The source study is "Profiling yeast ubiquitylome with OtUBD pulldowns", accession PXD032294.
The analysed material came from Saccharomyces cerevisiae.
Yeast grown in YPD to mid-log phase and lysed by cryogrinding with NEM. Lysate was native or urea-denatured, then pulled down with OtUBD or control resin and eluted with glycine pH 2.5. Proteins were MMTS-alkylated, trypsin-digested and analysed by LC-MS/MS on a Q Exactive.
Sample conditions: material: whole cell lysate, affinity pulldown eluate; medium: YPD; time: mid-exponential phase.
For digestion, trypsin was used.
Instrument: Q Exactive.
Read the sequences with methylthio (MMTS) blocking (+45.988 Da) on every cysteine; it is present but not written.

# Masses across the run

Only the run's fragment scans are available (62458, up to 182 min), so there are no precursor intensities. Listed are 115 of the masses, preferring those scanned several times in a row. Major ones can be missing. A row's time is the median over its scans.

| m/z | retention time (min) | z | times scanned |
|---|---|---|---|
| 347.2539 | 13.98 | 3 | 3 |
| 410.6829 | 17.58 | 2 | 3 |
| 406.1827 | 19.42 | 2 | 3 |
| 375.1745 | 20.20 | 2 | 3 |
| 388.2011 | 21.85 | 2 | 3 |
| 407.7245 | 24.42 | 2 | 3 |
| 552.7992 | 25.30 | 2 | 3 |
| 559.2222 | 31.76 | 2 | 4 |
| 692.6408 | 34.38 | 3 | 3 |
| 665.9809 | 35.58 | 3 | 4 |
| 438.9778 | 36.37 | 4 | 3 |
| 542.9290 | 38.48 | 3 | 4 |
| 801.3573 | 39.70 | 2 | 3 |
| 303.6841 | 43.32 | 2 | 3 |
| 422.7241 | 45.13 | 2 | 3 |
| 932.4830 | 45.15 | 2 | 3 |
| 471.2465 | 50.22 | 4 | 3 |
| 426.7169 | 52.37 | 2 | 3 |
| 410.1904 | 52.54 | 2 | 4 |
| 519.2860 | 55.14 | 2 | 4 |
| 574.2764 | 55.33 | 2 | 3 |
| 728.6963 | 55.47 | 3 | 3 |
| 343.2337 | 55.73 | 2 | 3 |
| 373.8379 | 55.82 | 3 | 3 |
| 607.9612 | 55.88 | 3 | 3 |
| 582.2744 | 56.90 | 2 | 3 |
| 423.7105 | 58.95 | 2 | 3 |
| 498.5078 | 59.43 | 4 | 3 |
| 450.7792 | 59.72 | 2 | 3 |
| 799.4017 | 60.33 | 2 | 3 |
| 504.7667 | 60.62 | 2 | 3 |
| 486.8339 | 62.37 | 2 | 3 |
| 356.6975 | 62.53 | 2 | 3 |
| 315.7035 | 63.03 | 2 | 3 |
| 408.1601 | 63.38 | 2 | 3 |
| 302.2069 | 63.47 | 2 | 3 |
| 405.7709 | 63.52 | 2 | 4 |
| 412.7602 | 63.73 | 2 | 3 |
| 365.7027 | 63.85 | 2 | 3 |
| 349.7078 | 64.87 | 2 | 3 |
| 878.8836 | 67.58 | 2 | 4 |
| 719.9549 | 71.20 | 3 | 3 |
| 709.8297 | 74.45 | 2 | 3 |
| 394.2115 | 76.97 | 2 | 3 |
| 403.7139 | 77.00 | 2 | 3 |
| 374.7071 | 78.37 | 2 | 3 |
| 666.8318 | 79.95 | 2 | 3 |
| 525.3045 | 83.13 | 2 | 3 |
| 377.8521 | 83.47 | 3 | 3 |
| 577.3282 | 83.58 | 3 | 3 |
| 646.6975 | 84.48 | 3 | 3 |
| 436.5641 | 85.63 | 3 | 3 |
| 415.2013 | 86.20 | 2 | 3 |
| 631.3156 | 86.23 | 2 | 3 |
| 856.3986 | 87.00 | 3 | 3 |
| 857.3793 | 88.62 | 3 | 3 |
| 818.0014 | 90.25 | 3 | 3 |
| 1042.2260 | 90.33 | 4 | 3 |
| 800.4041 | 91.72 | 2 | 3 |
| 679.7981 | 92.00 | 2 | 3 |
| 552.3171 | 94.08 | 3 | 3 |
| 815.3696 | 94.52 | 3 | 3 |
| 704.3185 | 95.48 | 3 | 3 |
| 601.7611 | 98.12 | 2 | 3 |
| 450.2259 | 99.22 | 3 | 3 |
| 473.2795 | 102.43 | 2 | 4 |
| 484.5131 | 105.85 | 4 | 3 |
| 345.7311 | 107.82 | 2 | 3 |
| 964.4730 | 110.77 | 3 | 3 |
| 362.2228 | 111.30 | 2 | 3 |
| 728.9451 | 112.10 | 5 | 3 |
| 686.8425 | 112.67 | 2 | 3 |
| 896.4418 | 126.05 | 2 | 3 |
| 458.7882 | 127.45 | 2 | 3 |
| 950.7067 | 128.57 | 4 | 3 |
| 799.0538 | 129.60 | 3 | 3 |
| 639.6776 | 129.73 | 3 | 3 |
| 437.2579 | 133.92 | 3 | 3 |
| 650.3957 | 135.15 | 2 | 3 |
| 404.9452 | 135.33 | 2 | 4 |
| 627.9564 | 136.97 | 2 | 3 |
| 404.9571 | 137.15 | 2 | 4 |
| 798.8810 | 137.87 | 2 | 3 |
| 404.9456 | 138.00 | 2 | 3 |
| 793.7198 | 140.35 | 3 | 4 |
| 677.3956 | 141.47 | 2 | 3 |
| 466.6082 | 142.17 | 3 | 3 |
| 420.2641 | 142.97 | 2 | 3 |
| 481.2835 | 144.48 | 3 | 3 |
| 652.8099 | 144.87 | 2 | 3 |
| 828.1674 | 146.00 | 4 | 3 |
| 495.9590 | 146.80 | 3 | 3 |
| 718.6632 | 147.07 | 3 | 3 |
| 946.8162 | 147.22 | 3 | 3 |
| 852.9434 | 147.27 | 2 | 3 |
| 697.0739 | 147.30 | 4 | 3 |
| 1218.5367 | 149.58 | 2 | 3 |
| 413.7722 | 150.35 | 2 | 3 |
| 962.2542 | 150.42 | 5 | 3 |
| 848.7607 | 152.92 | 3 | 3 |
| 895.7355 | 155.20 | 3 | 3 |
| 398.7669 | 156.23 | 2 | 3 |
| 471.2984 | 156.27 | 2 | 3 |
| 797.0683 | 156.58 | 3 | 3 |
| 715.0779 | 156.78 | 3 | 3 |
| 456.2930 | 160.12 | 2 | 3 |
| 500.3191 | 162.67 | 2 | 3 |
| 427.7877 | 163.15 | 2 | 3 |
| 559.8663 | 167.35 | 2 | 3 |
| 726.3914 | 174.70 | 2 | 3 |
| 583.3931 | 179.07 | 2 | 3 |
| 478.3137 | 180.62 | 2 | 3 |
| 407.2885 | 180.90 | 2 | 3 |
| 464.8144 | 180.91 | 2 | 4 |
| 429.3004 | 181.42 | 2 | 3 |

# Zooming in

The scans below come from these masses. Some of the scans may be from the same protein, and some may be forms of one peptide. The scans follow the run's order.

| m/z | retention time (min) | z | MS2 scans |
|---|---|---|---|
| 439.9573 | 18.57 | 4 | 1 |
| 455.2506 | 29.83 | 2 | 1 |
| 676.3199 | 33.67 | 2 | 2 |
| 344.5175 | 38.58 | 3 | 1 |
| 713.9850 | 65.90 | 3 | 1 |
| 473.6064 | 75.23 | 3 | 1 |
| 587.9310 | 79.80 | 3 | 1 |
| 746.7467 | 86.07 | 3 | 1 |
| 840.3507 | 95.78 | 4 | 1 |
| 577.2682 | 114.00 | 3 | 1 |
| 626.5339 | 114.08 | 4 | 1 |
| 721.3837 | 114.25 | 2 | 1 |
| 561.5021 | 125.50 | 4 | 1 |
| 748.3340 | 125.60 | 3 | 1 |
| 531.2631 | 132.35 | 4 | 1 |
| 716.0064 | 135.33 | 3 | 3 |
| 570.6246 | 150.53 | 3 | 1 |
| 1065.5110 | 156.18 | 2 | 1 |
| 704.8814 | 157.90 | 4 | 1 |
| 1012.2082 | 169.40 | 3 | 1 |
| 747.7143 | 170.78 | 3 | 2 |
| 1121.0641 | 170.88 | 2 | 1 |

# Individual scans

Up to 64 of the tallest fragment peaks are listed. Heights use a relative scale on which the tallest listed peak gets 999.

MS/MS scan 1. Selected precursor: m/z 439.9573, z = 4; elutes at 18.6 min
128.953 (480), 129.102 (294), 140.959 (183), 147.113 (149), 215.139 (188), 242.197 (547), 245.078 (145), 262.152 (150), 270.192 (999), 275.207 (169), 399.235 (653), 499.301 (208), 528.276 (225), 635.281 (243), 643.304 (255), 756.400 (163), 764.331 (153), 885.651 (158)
What each peak is: y1+ = 147.113, y2+ = 275.207, y4+ = 499.301, y6+ = 756.400, b2+ = 270.192, b3+ = 399.235, b4+ = 528.276, b5+ = 643.304, y1-H2O+ = 129.102, a2+ = 242.197, int. ED = 245.078
Leading candidate: RLEEDNDEEQSHKK
Match probability: 99%
Source protein: DNA-directed RNA polymerase I subunit RPA190 (RPA190, P10964)

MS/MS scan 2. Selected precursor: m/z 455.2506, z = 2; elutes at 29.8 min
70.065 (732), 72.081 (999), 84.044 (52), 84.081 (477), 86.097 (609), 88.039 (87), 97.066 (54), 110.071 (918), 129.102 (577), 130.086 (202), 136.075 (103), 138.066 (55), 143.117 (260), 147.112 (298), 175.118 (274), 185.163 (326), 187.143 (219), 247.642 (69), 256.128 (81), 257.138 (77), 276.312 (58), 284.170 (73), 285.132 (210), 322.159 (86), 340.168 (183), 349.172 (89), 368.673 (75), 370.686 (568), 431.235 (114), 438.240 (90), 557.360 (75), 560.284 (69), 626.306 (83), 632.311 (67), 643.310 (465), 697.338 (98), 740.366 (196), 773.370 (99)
What each peak is: y1+ = 147.112, y2+ = 284.170, y3+ = 431.235, y4+ = 560.284, y5+ = 697.338, y5++ = 349.172, y1-H2O+ = 129.102, y1-NH3+ = 130.086, y5-H2O++ = 340.168, a2+ = 185.163, int. FH-CO = 257.138, int. FH = 285.132, Imm-V = 72.081, Imm-E-H2O = 84.044, Imm-K-NH3 = 84.081, Imm-L/I = 86.097, Imm-H = 110.071
Leading candidate: LVHEFHK
Match probability: 98%
Source protein: DNA-directed RNA polymerase I subunit RPA190 (RPA190, P10964)

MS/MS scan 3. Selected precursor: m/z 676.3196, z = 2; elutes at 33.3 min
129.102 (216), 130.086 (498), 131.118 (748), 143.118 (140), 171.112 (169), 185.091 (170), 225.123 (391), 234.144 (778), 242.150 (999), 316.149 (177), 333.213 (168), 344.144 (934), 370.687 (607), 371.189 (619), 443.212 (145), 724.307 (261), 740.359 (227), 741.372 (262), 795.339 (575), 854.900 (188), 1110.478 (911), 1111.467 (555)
What each peak is: y2+ = 234.144, y7+ = 724.307, y8+ = 795.339, y11+ = 1110.478, b2+ = 242.150, y1-H2O+ = 129.102, y1-NH3+ = 130.086, b2-NH3+ = 225.123, int. VA-CO = 143.118, int. VA = 171.112, int. TDV = 316.149
Leading candidate: LQTDVANSSSN(deam)SK
Match probability: 75%
Lower-ranked matches: LQTDVAN(deam)SSSNSK [10%]
Source protein: DNA-directed RNA polymerase I subunit RPA190 (RPA190, P10964)

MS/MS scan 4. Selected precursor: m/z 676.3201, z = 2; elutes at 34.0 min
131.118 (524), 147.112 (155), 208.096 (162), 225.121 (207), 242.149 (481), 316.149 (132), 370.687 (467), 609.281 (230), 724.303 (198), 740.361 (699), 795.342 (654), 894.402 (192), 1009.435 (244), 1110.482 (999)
What each peak is: y1+ = 147.112, y6+ = 609.281, y7+ = 724.303, y8+ = 795.342, y9+ = 894.402, y10+ = 1009.435, y11+ = 1110.482, b2+ = 242.149, b2-NH3+ = 225.121, int. TDV = 316.149
Leading candidate: LQTDVAN(deam)SSSNSK
Match probability: 95%
Source protein: DNA-directed RNA polymerase I subunit RPA190 (RPA190, P10964)

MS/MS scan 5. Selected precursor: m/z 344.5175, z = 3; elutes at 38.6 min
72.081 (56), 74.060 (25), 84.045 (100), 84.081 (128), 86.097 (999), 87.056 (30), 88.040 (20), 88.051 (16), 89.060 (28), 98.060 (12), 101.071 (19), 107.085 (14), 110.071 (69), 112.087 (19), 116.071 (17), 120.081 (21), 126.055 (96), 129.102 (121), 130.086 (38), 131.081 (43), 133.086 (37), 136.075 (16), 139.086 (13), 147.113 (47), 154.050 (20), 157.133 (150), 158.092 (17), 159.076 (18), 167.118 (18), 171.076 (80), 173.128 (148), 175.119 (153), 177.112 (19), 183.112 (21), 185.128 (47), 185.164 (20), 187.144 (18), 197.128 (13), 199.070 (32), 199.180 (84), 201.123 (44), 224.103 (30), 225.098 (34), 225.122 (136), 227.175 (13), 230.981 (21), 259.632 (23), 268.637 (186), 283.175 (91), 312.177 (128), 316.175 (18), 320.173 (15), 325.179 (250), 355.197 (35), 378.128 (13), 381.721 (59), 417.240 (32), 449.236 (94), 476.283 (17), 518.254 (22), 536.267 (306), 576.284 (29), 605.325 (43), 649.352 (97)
What each peak is: y1+ = 175.119, y2+ = 312.177, y3+ = 449.236, y3++ = 225.122, y4+ = 536.267, y4++ = 268.637, y5+ = 649.352, y5++ = 325.179, y6++ = 381.721, y7++ = 417.240, b2+ = 199.070, y1-NH3+ = 158.092, y4-H2O+ = 518.254, y4-H2O++ = 259.632, y5-H2O++ = 316.175, a1+ = 84.045, a2+ = 171.076, int. SA-CO = 131.081, int. AI-CO = 157.133, int. SA = 159.076, int. IS-CO = 173.128, int. IS-H2O = 183.112, int. AI = 185.128, int. II-CO = 199.180, int. IS = 201.123, int. SH = 225.098, int. II = 227.175, Imm-L/I = 86.097, Imm-Q = 101.071, Imm-H = 110.071, Imm-R-NH3 = 112.087
Leading candidate: (pyro)-QSAIISHHR
Match probability: 99%
Source protein: DNA-directed RNA polymerase I subunit RPA190 (RPA190, P10964)

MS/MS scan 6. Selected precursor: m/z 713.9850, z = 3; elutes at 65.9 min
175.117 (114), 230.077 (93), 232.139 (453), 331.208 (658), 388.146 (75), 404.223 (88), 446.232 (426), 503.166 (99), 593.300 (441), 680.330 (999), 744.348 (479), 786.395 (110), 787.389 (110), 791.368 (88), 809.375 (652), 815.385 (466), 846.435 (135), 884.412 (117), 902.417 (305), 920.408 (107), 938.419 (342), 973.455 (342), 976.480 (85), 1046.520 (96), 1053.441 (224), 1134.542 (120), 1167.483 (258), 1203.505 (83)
What each peak is: y1+ = 175.117, y2+ = 232.139, y3+ = 331.208, y4+ = 446.232, y5+ = 593.300, y6+ = 680.330, y7+ = 809.375, y8+ = 938.419, y9+ = 1053.441, y10+ = 1167.483, b7+ = 744.348, b8+ = 815.385, b9+ = 902.417, b10+ = 973.455, y7-H2O+ = 791.368, y8-H2O+ = 920.408, b9-H2O+ = 884.412, a8+ = 787.389, int. ND = 230.077, int. GSNE = 388.146
Leading candidate: KLDGSNEASANDEESFDVGR
Match probability: 99%
Source protein: DNA-directed RNA polymerase I subunit RPA190 (RPA190, P10964)

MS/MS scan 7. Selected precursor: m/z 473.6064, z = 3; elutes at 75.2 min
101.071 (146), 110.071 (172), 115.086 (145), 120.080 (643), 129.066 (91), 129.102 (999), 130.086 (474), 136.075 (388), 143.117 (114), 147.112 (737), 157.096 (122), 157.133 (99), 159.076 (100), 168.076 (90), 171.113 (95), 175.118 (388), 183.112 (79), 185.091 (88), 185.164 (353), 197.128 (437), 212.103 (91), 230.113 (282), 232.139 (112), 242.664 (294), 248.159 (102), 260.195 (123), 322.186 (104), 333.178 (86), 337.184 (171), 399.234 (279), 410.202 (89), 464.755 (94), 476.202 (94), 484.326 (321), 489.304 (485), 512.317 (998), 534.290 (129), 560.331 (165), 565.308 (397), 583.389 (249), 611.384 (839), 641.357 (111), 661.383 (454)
What each peak is: y1+ = 147.112, y2+ = 260.195, y5+ = 489.304, y6+ = 560.331, y7+ = 661.383, b3+ = 399.234, b4+ = 512.317, b5+ = 611.384, y1-H2O+ = 129.102, y1-NH3+ = 130.086, a4+ = 484.326, a5+ = 583.389, int. ASA-H2O = 212.103, int. ASA = 230.113
Leading candidate: LREIVM(ox)TASAAIK
Match probability: 99%
Source protein: DNA-directed RNA polymerase I subunit RPA190 (RPA190, P10964)

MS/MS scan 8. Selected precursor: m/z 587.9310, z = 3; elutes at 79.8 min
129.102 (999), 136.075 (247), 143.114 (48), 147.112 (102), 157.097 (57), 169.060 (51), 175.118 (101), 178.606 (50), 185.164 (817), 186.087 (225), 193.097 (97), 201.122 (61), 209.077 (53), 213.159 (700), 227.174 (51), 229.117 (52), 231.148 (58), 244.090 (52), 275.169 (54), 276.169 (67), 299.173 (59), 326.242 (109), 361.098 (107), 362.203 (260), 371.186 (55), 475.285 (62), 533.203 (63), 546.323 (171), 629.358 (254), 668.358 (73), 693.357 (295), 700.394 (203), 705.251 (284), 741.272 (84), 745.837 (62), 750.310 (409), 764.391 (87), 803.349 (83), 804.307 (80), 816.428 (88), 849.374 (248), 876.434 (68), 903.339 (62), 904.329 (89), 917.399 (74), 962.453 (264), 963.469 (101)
What each peak is: y1+ = 147.112, y3+ = 275.169, y4+ = 362.203, y5+ = 475.285, y6+ = 546.323, y7+ = 693.357, y8+ = 764.391, b2+ = 276.169, y1-H2O+ = 129.102, y2-NH3+ = 201.122, y7-CH4SO+ = 629.358, y8-CH4SO+ = 700.394
Leading candidate: KFPCNSM(ox)QAM(ox)ALSGAK
Match probability: 90%
Source protein: DNA-directed RNA polymerase I subunit RPA190 (RPA190, P10964)

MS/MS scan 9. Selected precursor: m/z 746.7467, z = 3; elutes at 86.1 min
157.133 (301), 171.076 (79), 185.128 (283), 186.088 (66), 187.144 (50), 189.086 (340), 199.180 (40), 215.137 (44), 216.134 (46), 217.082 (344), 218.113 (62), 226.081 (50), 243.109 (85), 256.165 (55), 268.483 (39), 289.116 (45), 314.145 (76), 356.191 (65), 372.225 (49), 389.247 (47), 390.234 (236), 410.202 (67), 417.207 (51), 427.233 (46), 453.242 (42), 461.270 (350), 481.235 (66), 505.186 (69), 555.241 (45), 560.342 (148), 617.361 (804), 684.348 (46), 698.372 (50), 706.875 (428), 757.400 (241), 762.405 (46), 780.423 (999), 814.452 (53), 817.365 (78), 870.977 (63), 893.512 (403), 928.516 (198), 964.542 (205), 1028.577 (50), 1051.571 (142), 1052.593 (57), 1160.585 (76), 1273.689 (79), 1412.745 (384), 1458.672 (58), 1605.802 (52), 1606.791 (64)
What each peak is: y3+ = 389.247, y8+ = 928.516, y13+ = 1412.745, y13++ = 706.875, y14++ = 757.400, b2+ = 185.128, b3+ = 256.165, y3-NH3+ = 372.225, b5-NH3+ = 481.235, a2+ = 157.133, int. SSN = 289.116, int. ANQ = 314.145, int. NQL = 356.191, int. THTL = 453.242
Leading candidate: ALANQLLTPSSNVSTHTLNKK at M+1
Match probability: 90%
Source protein: DNA-directed RNA polymerase I subunit RPA190 (RPA190, P10964)

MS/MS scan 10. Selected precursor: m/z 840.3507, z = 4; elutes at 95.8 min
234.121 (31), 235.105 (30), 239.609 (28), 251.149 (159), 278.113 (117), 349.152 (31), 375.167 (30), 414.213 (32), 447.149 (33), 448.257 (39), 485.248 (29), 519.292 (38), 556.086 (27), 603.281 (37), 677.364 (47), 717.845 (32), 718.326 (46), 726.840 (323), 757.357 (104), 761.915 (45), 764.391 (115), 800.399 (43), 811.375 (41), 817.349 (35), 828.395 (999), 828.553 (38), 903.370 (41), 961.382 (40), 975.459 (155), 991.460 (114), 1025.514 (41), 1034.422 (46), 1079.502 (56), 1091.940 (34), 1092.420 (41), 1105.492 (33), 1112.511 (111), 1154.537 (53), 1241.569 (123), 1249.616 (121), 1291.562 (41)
What each peak is: y5+ = 603.281, y8+ = 975.459, y9+ = 1112.511, y13++ = 817.349, y15++ = 903.370, y17++ = 1034.422, y18++ = 1091.940, b2+ = 251.149, b3+ = 414.213, b4+ = 485.248, b7+ = 757.357, b8+ = 828.395, b9+ = 991.460, b10+ = 1105.492, b12+ = 1291.562, b4-H2O++ = 234.121, b8-NH3+ = 811.375, a8+ = 800.399, int. YA = 235.105, int. YN = 278.113, int. YAN = 349.152
Leading candidate: LHYANTGAYNADFDGDEM(ox)NMHFPQNENAR
Match probability: 60%
Lower-ranked matches: LHYANTGAYNADFDGDEMNM(ox)HFPQNENAR [35%]
Source protein: DNA-directed RNA polymerase I subunit RPA190 (RPA190, P10964)

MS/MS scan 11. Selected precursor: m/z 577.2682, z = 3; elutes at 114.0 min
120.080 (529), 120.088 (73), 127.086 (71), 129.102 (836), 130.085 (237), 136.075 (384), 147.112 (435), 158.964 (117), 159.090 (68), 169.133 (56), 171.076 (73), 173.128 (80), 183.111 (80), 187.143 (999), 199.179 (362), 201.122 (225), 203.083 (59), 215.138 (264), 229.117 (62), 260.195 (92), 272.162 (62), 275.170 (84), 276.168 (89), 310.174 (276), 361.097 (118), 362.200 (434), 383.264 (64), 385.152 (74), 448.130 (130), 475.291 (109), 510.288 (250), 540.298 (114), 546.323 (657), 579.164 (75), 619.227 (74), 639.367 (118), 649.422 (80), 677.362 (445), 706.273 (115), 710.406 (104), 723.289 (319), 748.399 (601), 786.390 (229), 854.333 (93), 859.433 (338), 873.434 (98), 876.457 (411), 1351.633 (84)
Relative to scan 8, this peptide measures about 31.99 Da lighter. Shared peaks include that scan's b2+, y1+, y3+, y4+ and y6+.
What each peak is: y1+ = 147.112, y3+ = 275.170, y4+ = 362.200, y6+ = 546.323, y7+ = 677.362, y8+ = 748.399, y9+ = 876.457, b2+ = 276.168, b6+ = 723.289, b7+ = 854.333, y1-H2O+ = 129.102, y1-NH3+ = 130.085, y2-NH3+ = 201.122, y9-NH3+ = 859.433, int. AM = 203.083, int. ALS = 272.162, int. PCN = 361.097, int. PCNS = 448.130, Imm-F = 120.080
Leading candidate: KFPCNSMQAMALSGAK
Match probability: 99%
Source protein: DNA-directed RNA polymerase I subunit RPA190 (RPA190, P10964)

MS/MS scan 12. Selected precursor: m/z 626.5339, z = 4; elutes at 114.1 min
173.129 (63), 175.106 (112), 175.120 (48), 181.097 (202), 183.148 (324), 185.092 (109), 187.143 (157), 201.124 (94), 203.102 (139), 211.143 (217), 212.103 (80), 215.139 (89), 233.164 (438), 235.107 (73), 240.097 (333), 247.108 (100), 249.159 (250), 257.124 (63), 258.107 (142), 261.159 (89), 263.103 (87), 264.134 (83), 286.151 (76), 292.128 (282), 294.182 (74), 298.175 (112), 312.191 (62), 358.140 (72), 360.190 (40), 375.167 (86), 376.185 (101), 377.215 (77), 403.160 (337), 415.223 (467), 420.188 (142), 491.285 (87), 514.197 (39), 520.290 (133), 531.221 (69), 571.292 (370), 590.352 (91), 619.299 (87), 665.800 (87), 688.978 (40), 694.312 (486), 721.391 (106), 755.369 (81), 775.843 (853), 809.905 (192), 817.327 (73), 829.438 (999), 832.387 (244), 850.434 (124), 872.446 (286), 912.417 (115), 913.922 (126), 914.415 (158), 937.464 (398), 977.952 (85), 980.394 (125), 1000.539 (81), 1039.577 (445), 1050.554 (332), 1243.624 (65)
What each peak is: y1+ = 175.120, y3+ = 377.215, y5+ = 571.292, y5++ = 286.151, y8+ = 912.417, y11++ = 665.800, y12++ = 694.312, y13++ = 775.843, y14++ = 832.387, y15++ = 913.922, y16++ = 977.952, b2+ = 258.107, y3-NH3+ = 360.190, b2-H2O+ = 240.097, b3-H2O+ = 403.160, b4-H2O+ = 531.221, int. QYQ = 420.188, y15++ iso1 = 914.415
Leading candidate: EQYQQYIYGCIRPEDGHTTR
Match probability: 99%
Source protein: DNA-directed RNA polymerase I subunit RPA190 (RPA190, P10964)
Probable co-eluting peptide: FIDFINEKPNLNEASK, 3+, precursor 626.99. Ions: b2+ = 261.159, b3+ = 376.185, y8+ = 872.446, y9+ = 1000.539, y11+ = 1243.624

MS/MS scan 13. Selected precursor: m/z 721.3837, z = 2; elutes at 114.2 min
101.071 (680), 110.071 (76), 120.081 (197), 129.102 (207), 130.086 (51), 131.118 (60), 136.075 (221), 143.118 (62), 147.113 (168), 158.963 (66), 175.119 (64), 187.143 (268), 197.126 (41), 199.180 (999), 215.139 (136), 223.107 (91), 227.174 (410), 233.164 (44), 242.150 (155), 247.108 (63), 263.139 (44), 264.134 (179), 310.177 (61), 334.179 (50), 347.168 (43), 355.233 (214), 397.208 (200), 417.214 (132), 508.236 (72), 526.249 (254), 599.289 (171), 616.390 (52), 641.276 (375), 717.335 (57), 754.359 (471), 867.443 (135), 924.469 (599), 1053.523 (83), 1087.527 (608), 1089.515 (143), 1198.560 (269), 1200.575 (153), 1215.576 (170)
What each peak is: y1+ = 147.113, y2+ = 310.177, y3+ = 397.208, y4+ = 526.249, y5+ = 641.276, y6+ = 754.359, y7+ = 867.443, y8+ = 924.469, y9+ = 1087.527, y10+ = 1215.576, b2+ = 227.174, b3+ = 355.233, y1-H2O+ = 129.102, y1-NH3+ = 130.086, y4-H2O+ = 508.236, y10-NH3+ = 1198.560, y10-H2O++ = 599.289, a2+ = 199.180, int. LQ = 242.150, Imm-Q = 101.071, Imm-Y = 136.075
Leading candidate: LLQYGLIDESYK
Match probability: 99%
Source protein: DNA-directed RNA polymerase I subunit RPA190 (RPA190, P10964)

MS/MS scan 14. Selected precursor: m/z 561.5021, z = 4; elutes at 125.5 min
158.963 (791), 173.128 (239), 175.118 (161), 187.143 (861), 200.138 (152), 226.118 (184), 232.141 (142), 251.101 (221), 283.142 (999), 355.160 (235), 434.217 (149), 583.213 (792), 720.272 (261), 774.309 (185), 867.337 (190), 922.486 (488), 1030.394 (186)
What each peak is: y1+ = 175.118, y2+ = 232.141, y4+ = 434.217, y5+ = 583.213, y6+ = 720.272, y7+ = 867.337, y8+ = 1030.394, y12++ = 774.309, a2+ = 283.142, int. PQ = 226.118, int. YS = 251.101, int. PQE = 355.160
Leading candidate: FYSGIKPQEYYFHCMAGR
Match probability: 90%
Source protein: DNA-directed RNA polymerase I subunit RPA190 (RPA190, P10964)

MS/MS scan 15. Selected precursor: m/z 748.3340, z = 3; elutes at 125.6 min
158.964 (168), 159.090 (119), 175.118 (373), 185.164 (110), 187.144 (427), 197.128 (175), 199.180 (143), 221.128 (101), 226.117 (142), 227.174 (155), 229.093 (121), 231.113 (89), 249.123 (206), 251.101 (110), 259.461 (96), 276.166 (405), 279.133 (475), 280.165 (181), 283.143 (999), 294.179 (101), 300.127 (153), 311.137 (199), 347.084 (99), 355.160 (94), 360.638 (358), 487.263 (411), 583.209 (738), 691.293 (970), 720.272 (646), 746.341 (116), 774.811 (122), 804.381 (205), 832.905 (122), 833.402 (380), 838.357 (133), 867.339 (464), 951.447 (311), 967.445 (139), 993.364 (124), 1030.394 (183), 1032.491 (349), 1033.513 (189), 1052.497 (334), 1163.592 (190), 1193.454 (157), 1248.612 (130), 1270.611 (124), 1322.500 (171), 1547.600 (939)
Same neutral mass as scan 14, at another charge and at about the same time. Recurring here: that scan's y1+, y5+, y6+, y7+ and y8+.
What each peak is: y1+ = 175.118, y5+ = 583.209, y6+ = 720.272, y6++ = 360.638, y7+ = 867.339, y8+ = 1030.394, y9+ = 1193.454, y10+ = 1322.500, y12+ = 1547.600, y13++ = 838.357, b2+ = 311.137, b9-H2O+ = 1032.491, a2+ = 283.143, int. PQ = 226.117, int. YS = 251.101, int. PQE = 355.160
Leading candidate: FYSGIKPQEYYFHCMAGR
Match probability: 99%
Source protein: DNA-directed RNA polymerase I subunit RPA190 (RPA190, P10964)

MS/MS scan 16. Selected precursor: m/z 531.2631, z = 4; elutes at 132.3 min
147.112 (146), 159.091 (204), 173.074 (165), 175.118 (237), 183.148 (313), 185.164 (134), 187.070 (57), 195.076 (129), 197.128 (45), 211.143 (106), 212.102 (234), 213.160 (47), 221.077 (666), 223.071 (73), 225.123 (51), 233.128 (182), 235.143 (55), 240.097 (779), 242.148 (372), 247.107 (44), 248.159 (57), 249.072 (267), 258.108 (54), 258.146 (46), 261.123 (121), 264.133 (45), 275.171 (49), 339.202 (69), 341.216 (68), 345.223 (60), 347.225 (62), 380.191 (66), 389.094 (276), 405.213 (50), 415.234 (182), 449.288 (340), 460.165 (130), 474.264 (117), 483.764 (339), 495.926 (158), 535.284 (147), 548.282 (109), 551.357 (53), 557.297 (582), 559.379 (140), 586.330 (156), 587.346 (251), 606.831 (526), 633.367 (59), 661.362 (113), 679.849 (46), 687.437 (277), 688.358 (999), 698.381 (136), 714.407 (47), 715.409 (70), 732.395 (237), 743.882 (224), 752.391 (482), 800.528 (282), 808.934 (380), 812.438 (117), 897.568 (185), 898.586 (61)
What each peak is: y1+ = 175.118, y5+ = 586.330, y7++ = 415.234, y8++ = 483.764, y9++ = 557.297, y10++ = 606.831, y11++ = 688.358, y12++ = 752.391, y13++ = 808.934, b2+ = 258.108, y7-NH3+ = 812.438, y11-NH3++ = 679.849, y12-NH3++ = 743.882, b2-H2O+ = 240.097, b3-H2O+ = 389.094, int. VL-CO = 185.164, int. PN = 212.102, int. VL = 213.160, int. CV-CO = 221.077, int. LQ = 242.148, int. CV = 249.072, int. VLQ = 341.216, int. LQY = 405.213
Leading candidate: EQCVLQYVFHSRPNLSR
Match probability: 99%
Source protein: DNA-directed RNA polymerase I subunit RPA190 (RPA190, P10964)

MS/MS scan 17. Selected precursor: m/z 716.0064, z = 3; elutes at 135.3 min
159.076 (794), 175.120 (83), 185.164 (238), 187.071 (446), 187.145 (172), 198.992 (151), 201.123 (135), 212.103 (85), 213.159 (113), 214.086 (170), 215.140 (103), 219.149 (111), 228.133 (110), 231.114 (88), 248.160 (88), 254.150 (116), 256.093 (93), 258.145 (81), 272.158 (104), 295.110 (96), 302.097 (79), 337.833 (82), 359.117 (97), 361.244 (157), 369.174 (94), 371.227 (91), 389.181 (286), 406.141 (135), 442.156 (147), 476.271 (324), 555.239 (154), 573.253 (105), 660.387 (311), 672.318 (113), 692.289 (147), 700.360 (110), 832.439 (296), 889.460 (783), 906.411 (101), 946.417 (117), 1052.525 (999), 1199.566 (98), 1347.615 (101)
What each peak is: y2+ = 248.160, y3+ = 361.244, y4+ = 476.271, y6+ = 660.387, y8+ = 832.439, y9+ = 889.460, y10+ = 1052.525, y11+ = 1199.566, b2+ = 187.071, b3+ = 302.097, b4+ = 359.117, b6+ = 573.253, b7+ = 672.318, b5-H2O+ = 442.156, b6-H2O+ = 555.239, a2+ = 159.076, int. LV-CO = 185.164, int. TL-CO = 187.145, int. LV = 213.159, int. TL = 215.140, int. VQ = 228.133, int. GTL-H2O = 254.150, int. GTL = 272.158, int. FM(ox) = 295.110, int. GTLV = 371.227
Leading candidate: DADGTLVQFM(ox)YGGDAIDITK
Match probability: 99%
Source protein: DNA-directed RNA polymerase I subunit RPA190 (RPA190, P10964)

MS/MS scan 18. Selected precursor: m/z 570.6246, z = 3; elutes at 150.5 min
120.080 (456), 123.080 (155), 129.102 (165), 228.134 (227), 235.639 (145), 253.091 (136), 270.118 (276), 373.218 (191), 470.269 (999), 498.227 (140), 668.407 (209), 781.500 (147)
What each peak is: y3+ = 373.218, y4+ = 470.269, y4++ = 235.639, y6+ = 668.407, Imm-F = 120.080
Leading candidate: ADSFFM(ox)DVLVVPPTR
Match probability: 90%
Source protein: DNA-directed RNA polymerase I subunit RPA190 (RPA190, P10964)

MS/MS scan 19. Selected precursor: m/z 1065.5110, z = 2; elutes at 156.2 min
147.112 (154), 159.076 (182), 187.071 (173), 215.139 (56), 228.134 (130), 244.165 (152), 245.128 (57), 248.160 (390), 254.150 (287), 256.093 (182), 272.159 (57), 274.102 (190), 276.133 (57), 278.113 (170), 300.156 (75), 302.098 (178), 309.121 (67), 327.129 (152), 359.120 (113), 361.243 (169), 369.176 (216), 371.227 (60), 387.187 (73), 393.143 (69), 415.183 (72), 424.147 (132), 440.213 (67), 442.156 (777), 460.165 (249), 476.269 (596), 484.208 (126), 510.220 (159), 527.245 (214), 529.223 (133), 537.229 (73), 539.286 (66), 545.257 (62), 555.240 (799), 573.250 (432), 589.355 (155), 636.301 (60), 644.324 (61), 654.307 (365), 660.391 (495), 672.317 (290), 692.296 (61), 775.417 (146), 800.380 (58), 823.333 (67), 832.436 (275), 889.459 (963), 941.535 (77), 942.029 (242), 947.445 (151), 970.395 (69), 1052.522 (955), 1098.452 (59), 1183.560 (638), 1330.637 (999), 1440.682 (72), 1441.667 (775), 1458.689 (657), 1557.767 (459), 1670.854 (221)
Compared with scan 17, this peptide measures about 15.99 Da lighter. The peaks in common include scan 17's b7+, y2+, y3+, y4+, y6+, y8+, y9+ and y10+. Moved by the same mass: that scan's y11+ to 1183.560.
What each peak is: y1+ = 147.112, y2+ = 248.160, y3+ = 361.243, y4+ = 476.269, y5+ = 589.355, y6+ = 660.391, y7+ = 775.417, y8+ = 832.436, y9+ = 889.459, y10+ = 1052.522, y11+ = 1183.560, y12+ = 1330.637, y13+ = 1458.689, y14+ = 1557.767, y15+ = 1670.854, b2+ = 187.071, b3+ = 302.098, b4+ = 359.120, b5+ = 460.165, b6+ = 573.250, b7+ = 672.317, b8+ = 800.380, b9+ = 947.445, y13-H2O+ = 1440.682, y13-NH3+ = 1441.667, b5-H2O+ = 442.156, b6-H2O+ = 555.240, b7-H2O+ = 654.307, a2+ = 159.076, a3+ = 274.102, a6+ = 545.257, a7+ = 644.324, int. TL = 215.139, int. VQ = 228.134, int. GTL-H2O = 254.150, int. GTL = 272.159, int. QF = 276.133, int. YGG = 278.113, int. DAI = 300.156, int. GTLV = 371.227, int. DGTL = 387.187, int. DAID = 415.183
Leading candidate: DADGTLVQFMYGGDAIDITK
Match probability: 99%
Source protein: DNA-directed RNA polymerase I subunit RPA190 (RPA190, P10964)

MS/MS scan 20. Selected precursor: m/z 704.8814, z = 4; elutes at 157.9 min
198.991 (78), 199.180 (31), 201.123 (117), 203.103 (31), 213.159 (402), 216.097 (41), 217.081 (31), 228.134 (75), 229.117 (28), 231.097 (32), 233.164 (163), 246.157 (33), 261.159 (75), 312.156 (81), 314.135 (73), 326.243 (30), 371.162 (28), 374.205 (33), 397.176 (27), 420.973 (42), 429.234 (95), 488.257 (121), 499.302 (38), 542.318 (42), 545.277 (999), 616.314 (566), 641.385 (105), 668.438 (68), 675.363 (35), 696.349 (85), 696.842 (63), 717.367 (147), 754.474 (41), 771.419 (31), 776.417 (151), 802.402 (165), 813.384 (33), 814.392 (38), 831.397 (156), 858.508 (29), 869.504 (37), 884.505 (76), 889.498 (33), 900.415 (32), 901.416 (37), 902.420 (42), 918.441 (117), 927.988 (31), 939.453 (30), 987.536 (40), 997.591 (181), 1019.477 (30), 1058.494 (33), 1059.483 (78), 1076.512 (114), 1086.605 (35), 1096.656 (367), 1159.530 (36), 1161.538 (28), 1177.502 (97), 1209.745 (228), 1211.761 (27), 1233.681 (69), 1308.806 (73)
What each peak is: y2+ = 246.157, y5+ = 488.257, y6+ = 545.277, y7+ = 616.314, y8+ = 717.367, y9+ = 831.397, y10+ = 918.441, y11+ = 1019.477, y12+ = 1076.512, b2+ = 213.159, b3+ = 326.243, b5+ = 542.318, b6+ = 641.385, b7+ = 754.474, b8+ = 869.504, b9+ = 997.591, b9++ = 499.302, b10+ = 1096.656, b11+ = 1209.745, b12+ = 1308.806, y9-H2O+ = 813.384, y9-NH3+ = 814.392, y10-H2O+ = 900.415, y10-NH3+ = 901.416, y12-H2O+ = 1058.494, y12-NH3+ = 1059.483, y13-H2O+ = 1159.530, int. LS = 201.123, int. TT = 203.103, int. NT = 216.097, int. SE = 217.081, int. EV = 229.117, int. TE = 231.097, int. LSEV = 429.234, y10-NH3+ iso1 = 902.420
Leading candidate: VLLSEVIDKVIVTETTGTSNTAGGNAAR
Match probability: 99%
Source protein: DNA-directed RNA polymerase I subunit RPA190 (RPA190, P10964)

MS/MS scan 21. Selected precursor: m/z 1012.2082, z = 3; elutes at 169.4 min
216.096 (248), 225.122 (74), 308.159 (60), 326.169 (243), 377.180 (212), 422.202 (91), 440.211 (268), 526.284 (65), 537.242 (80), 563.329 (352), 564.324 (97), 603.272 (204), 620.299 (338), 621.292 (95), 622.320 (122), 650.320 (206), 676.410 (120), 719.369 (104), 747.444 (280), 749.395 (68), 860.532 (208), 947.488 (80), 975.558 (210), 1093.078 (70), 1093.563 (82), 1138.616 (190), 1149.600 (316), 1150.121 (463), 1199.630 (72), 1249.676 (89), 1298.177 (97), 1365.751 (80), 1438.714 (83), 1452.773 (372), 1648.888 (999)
What each peak is: y5+ = 563.329, y6+ = 676.410, y7+ = 747.444, y8+ = 860.532, y9+ = 975.558, y10+ = 1138.616, y13+ = 1365.751, y14+ = 1452.773, y16+ = 1648.888, y21++ = 1093.078, y22++ = 1149.600, y24++ = 1249.676, y25++ = 1298.177, b2+ = 225.122, b3+ = 326.169, b4+ = 440.211, b3-H2O+ = 308.159, b4-H2O+ = 422.202, b6-H2O+ = 620.299, b6-NH3+ = 621.292, b7-H2O+ = 719.369, b9-H2O+ = 947.488, int. TN = 216.096, int. PTVLD = 526.284
Leading candidate: (pyro)-QITNPTVLDNLGHPVSGGLYDLALGAFLR
Match probability: 99%
Source protein: DNA-directed RNA polymerase I subunit RPA190 (RPA190, P10964)

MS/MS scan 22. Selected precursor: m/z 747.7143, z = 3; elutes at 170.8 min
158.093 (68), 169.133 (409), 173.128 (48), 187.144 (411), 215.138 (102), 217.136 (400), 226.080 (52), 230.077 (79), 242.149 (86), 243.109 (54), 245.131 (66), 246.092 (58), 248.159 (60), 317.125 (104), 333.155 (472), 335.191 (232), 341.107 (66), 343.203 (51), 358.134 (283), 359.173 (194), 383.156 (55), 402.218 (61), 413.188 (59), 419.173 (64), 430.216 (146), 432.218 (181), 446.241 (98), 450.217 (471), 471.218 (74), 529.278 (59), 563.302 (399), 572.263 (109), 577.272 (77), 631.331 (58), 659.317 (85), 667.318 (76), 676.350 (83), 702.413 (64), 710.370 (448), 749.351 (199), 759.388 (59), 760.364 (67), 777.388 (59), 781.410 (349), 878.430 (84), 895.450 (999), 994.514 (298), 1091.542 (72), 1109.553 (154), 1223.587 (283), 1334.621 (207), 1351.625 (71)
What each peak is: y2+ = 248.159, y3+ = 335.191, y4+ = 450.217, y5+ = 563.302, y6+ = 710.370, y7+ = 781.410, y8+ = 895.450, y9+ = 994.514, y10+ = 1109.553, y11+ = 1223.587, y12+ = 1351.625, b2+ = 245.131, b3+ = 359.173, b4+ = 430.216, b5+ = 577.272, b6+ = 676.350, b7+ = 777.388, y8-NH3+ = 878.430, y10-H2O+ = 1091.542, y12-NH3+ = 1334.621, y12-H2O++ = 667.318, b4-NH3+ = 413.188, b6-NH3+ = 659.317, b7-H2O+ = 759.388, b7-NH3+ = 760.364, a2+ = 217.136, a4+ = 402.218, int. TI-CO = 187.144, int. TI = 215.138, int. ND = 230.077, int. IQ = 242.149, int. QN = 243.109, int. MN = 246.092, int. MNA = 317.125, int. NAF = 333.155, int. QND = 358.134, int. NAFI = 446.241, int. IQND = 471.218
Leading candidate: LMNAFVTIQNDVNAFIDSTK
Match probability: 99%
Source protein: DNA-directed RNA polymerase I subunit RPA190 (RPA190, P10964)

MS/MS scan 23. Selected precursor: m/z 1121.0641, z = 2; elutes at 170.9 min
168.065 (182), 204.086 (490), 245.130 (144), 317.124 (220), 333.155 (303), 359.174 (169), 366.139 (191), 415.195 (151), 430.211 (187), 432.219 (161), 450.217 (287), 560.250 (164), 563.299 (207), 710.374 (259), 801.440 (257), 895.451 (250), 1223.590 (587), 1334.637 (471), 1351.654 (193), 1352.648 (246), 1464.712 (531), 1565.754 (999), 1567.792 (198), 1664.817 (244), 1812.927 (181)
Same neutral mass as scan 22, in a different charge state and at about the same time. Shared peaks include that scan's b3+, b4+, y4+, y5+, y6+, y8+, y11+ and y12+.
What each peak is: y4+ = 450.217, y5+ = 563.299, y6+ = 710.374, y8+ = 895.451, y11+ = 1223.590, y12+ = 1351.654, y13+ = 1464.712, y14+ = 1565.754, y15+ = 1664.817, b2+ = 245.130, b3+ = 359.174, b4+ = 430.211, y12-NH3+ = 1334.637, b5-NH3+ = 560.250, int. MNA = 317.124, int. NAF = 333.155, y12+ iso1 = 1352.648
Leading candidate: LMNAFVTIQNDVNAFIDSTK
Match probability: 99%
Source protein: DNA-directed RNA polymerase I subunit RPA190 (RPA190, P10964)

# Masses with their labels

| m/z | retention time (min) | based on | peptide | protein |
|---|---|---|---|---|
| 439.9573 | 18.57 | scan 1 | RLEEDNDEEQSHKK | RPA190 |
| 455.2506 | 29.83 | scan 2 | LVHEFHK | RPA190 |
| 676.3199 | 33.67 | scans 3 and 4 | LQTDVAN(deam)SSSNSK | RPA190 |
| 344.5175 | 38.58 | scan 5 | (pyro)-QSAIISHHR | RPA190 |
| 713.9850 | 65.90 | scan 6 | KLDGSNEASANDEESFDVGR | RPA190 |
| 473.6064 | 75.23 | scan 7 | LREIVM(ox)TASAAIK | RPA190 |
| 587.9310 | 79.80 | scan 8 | KFPCNSM(ox)QAM(ox)ALSGAK | RPA190 |
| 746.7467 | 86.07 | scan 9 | ALANQLLTPSSNVSTHTLNKK at M+1 | RPA190 |
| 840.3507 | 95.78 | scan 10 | LHYANTGAYNADFDGDEM(ox)NMHFPQNENAR (site uncertain) | RPA190 |
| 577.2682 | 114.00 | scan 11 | KFPCNSMQAMALSGAK | RPA190 |
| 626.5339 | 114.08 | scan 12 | EQYQQYIYGCIRPEDGHTTR | RPA190 |
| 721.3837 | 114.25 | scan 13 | LLQYGLIDESYK | RPA190 |
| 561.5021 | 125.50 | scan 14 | FYSGIKPQEYYFHCMAGR | RPA190 |
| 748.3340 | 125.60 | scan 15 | FYSGIKPQEYYFHCMAGR | RPA190 |
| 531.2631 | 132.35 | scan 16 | EQCVLQYVFHSRPNLSR | RPA190 |
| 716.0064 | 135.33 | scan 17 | DADGTLVQFM(ox)YGGDAIDITK | RPA190 |
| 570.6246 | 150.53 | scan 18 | ADSFFM(ox)DVLVVPPTR | RPA190 |
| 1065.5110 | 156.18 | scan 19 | DADGTLVQFMYGGDAIDITK | RPA190 |
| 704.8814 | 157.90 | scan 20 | VLLSEVIDKVIVTETTGTSNTAGGNAAR | RPA190 |
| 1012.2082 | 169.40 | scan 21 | (pyro)-QITNPTVLDNLGHPVSGGLYDLALGAFLR | RPA190 |
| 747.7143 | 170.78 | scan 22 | LMNAFVTIQNDVNAFIDSTK | RPA190 |
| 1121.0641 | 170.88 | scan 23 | LMNAFVTIQNDVNAFIDSTK | RPA190 |

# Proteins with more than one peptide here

- Scans 1, 2, 3, 4, 5, 6, 7, 8, 9, 10, 11, 12, 13, 14, 15, 16, 17, 18, 19, 20, 21, 22 and 23: 18 peptides of DNA-directed RNA polymerase I subunit RPA190 (RPA190, P10964). These scans cover residues 31-59, 124-135, 219-225, 283-302, 331-347, 352-366, 423-442, 556-576, 616-644, 690-709, 919-934, 986-1003, 1040-1059, 1222-1234, 1261-1288, 1351-1377 and 1447-1455 of its 1664 residues.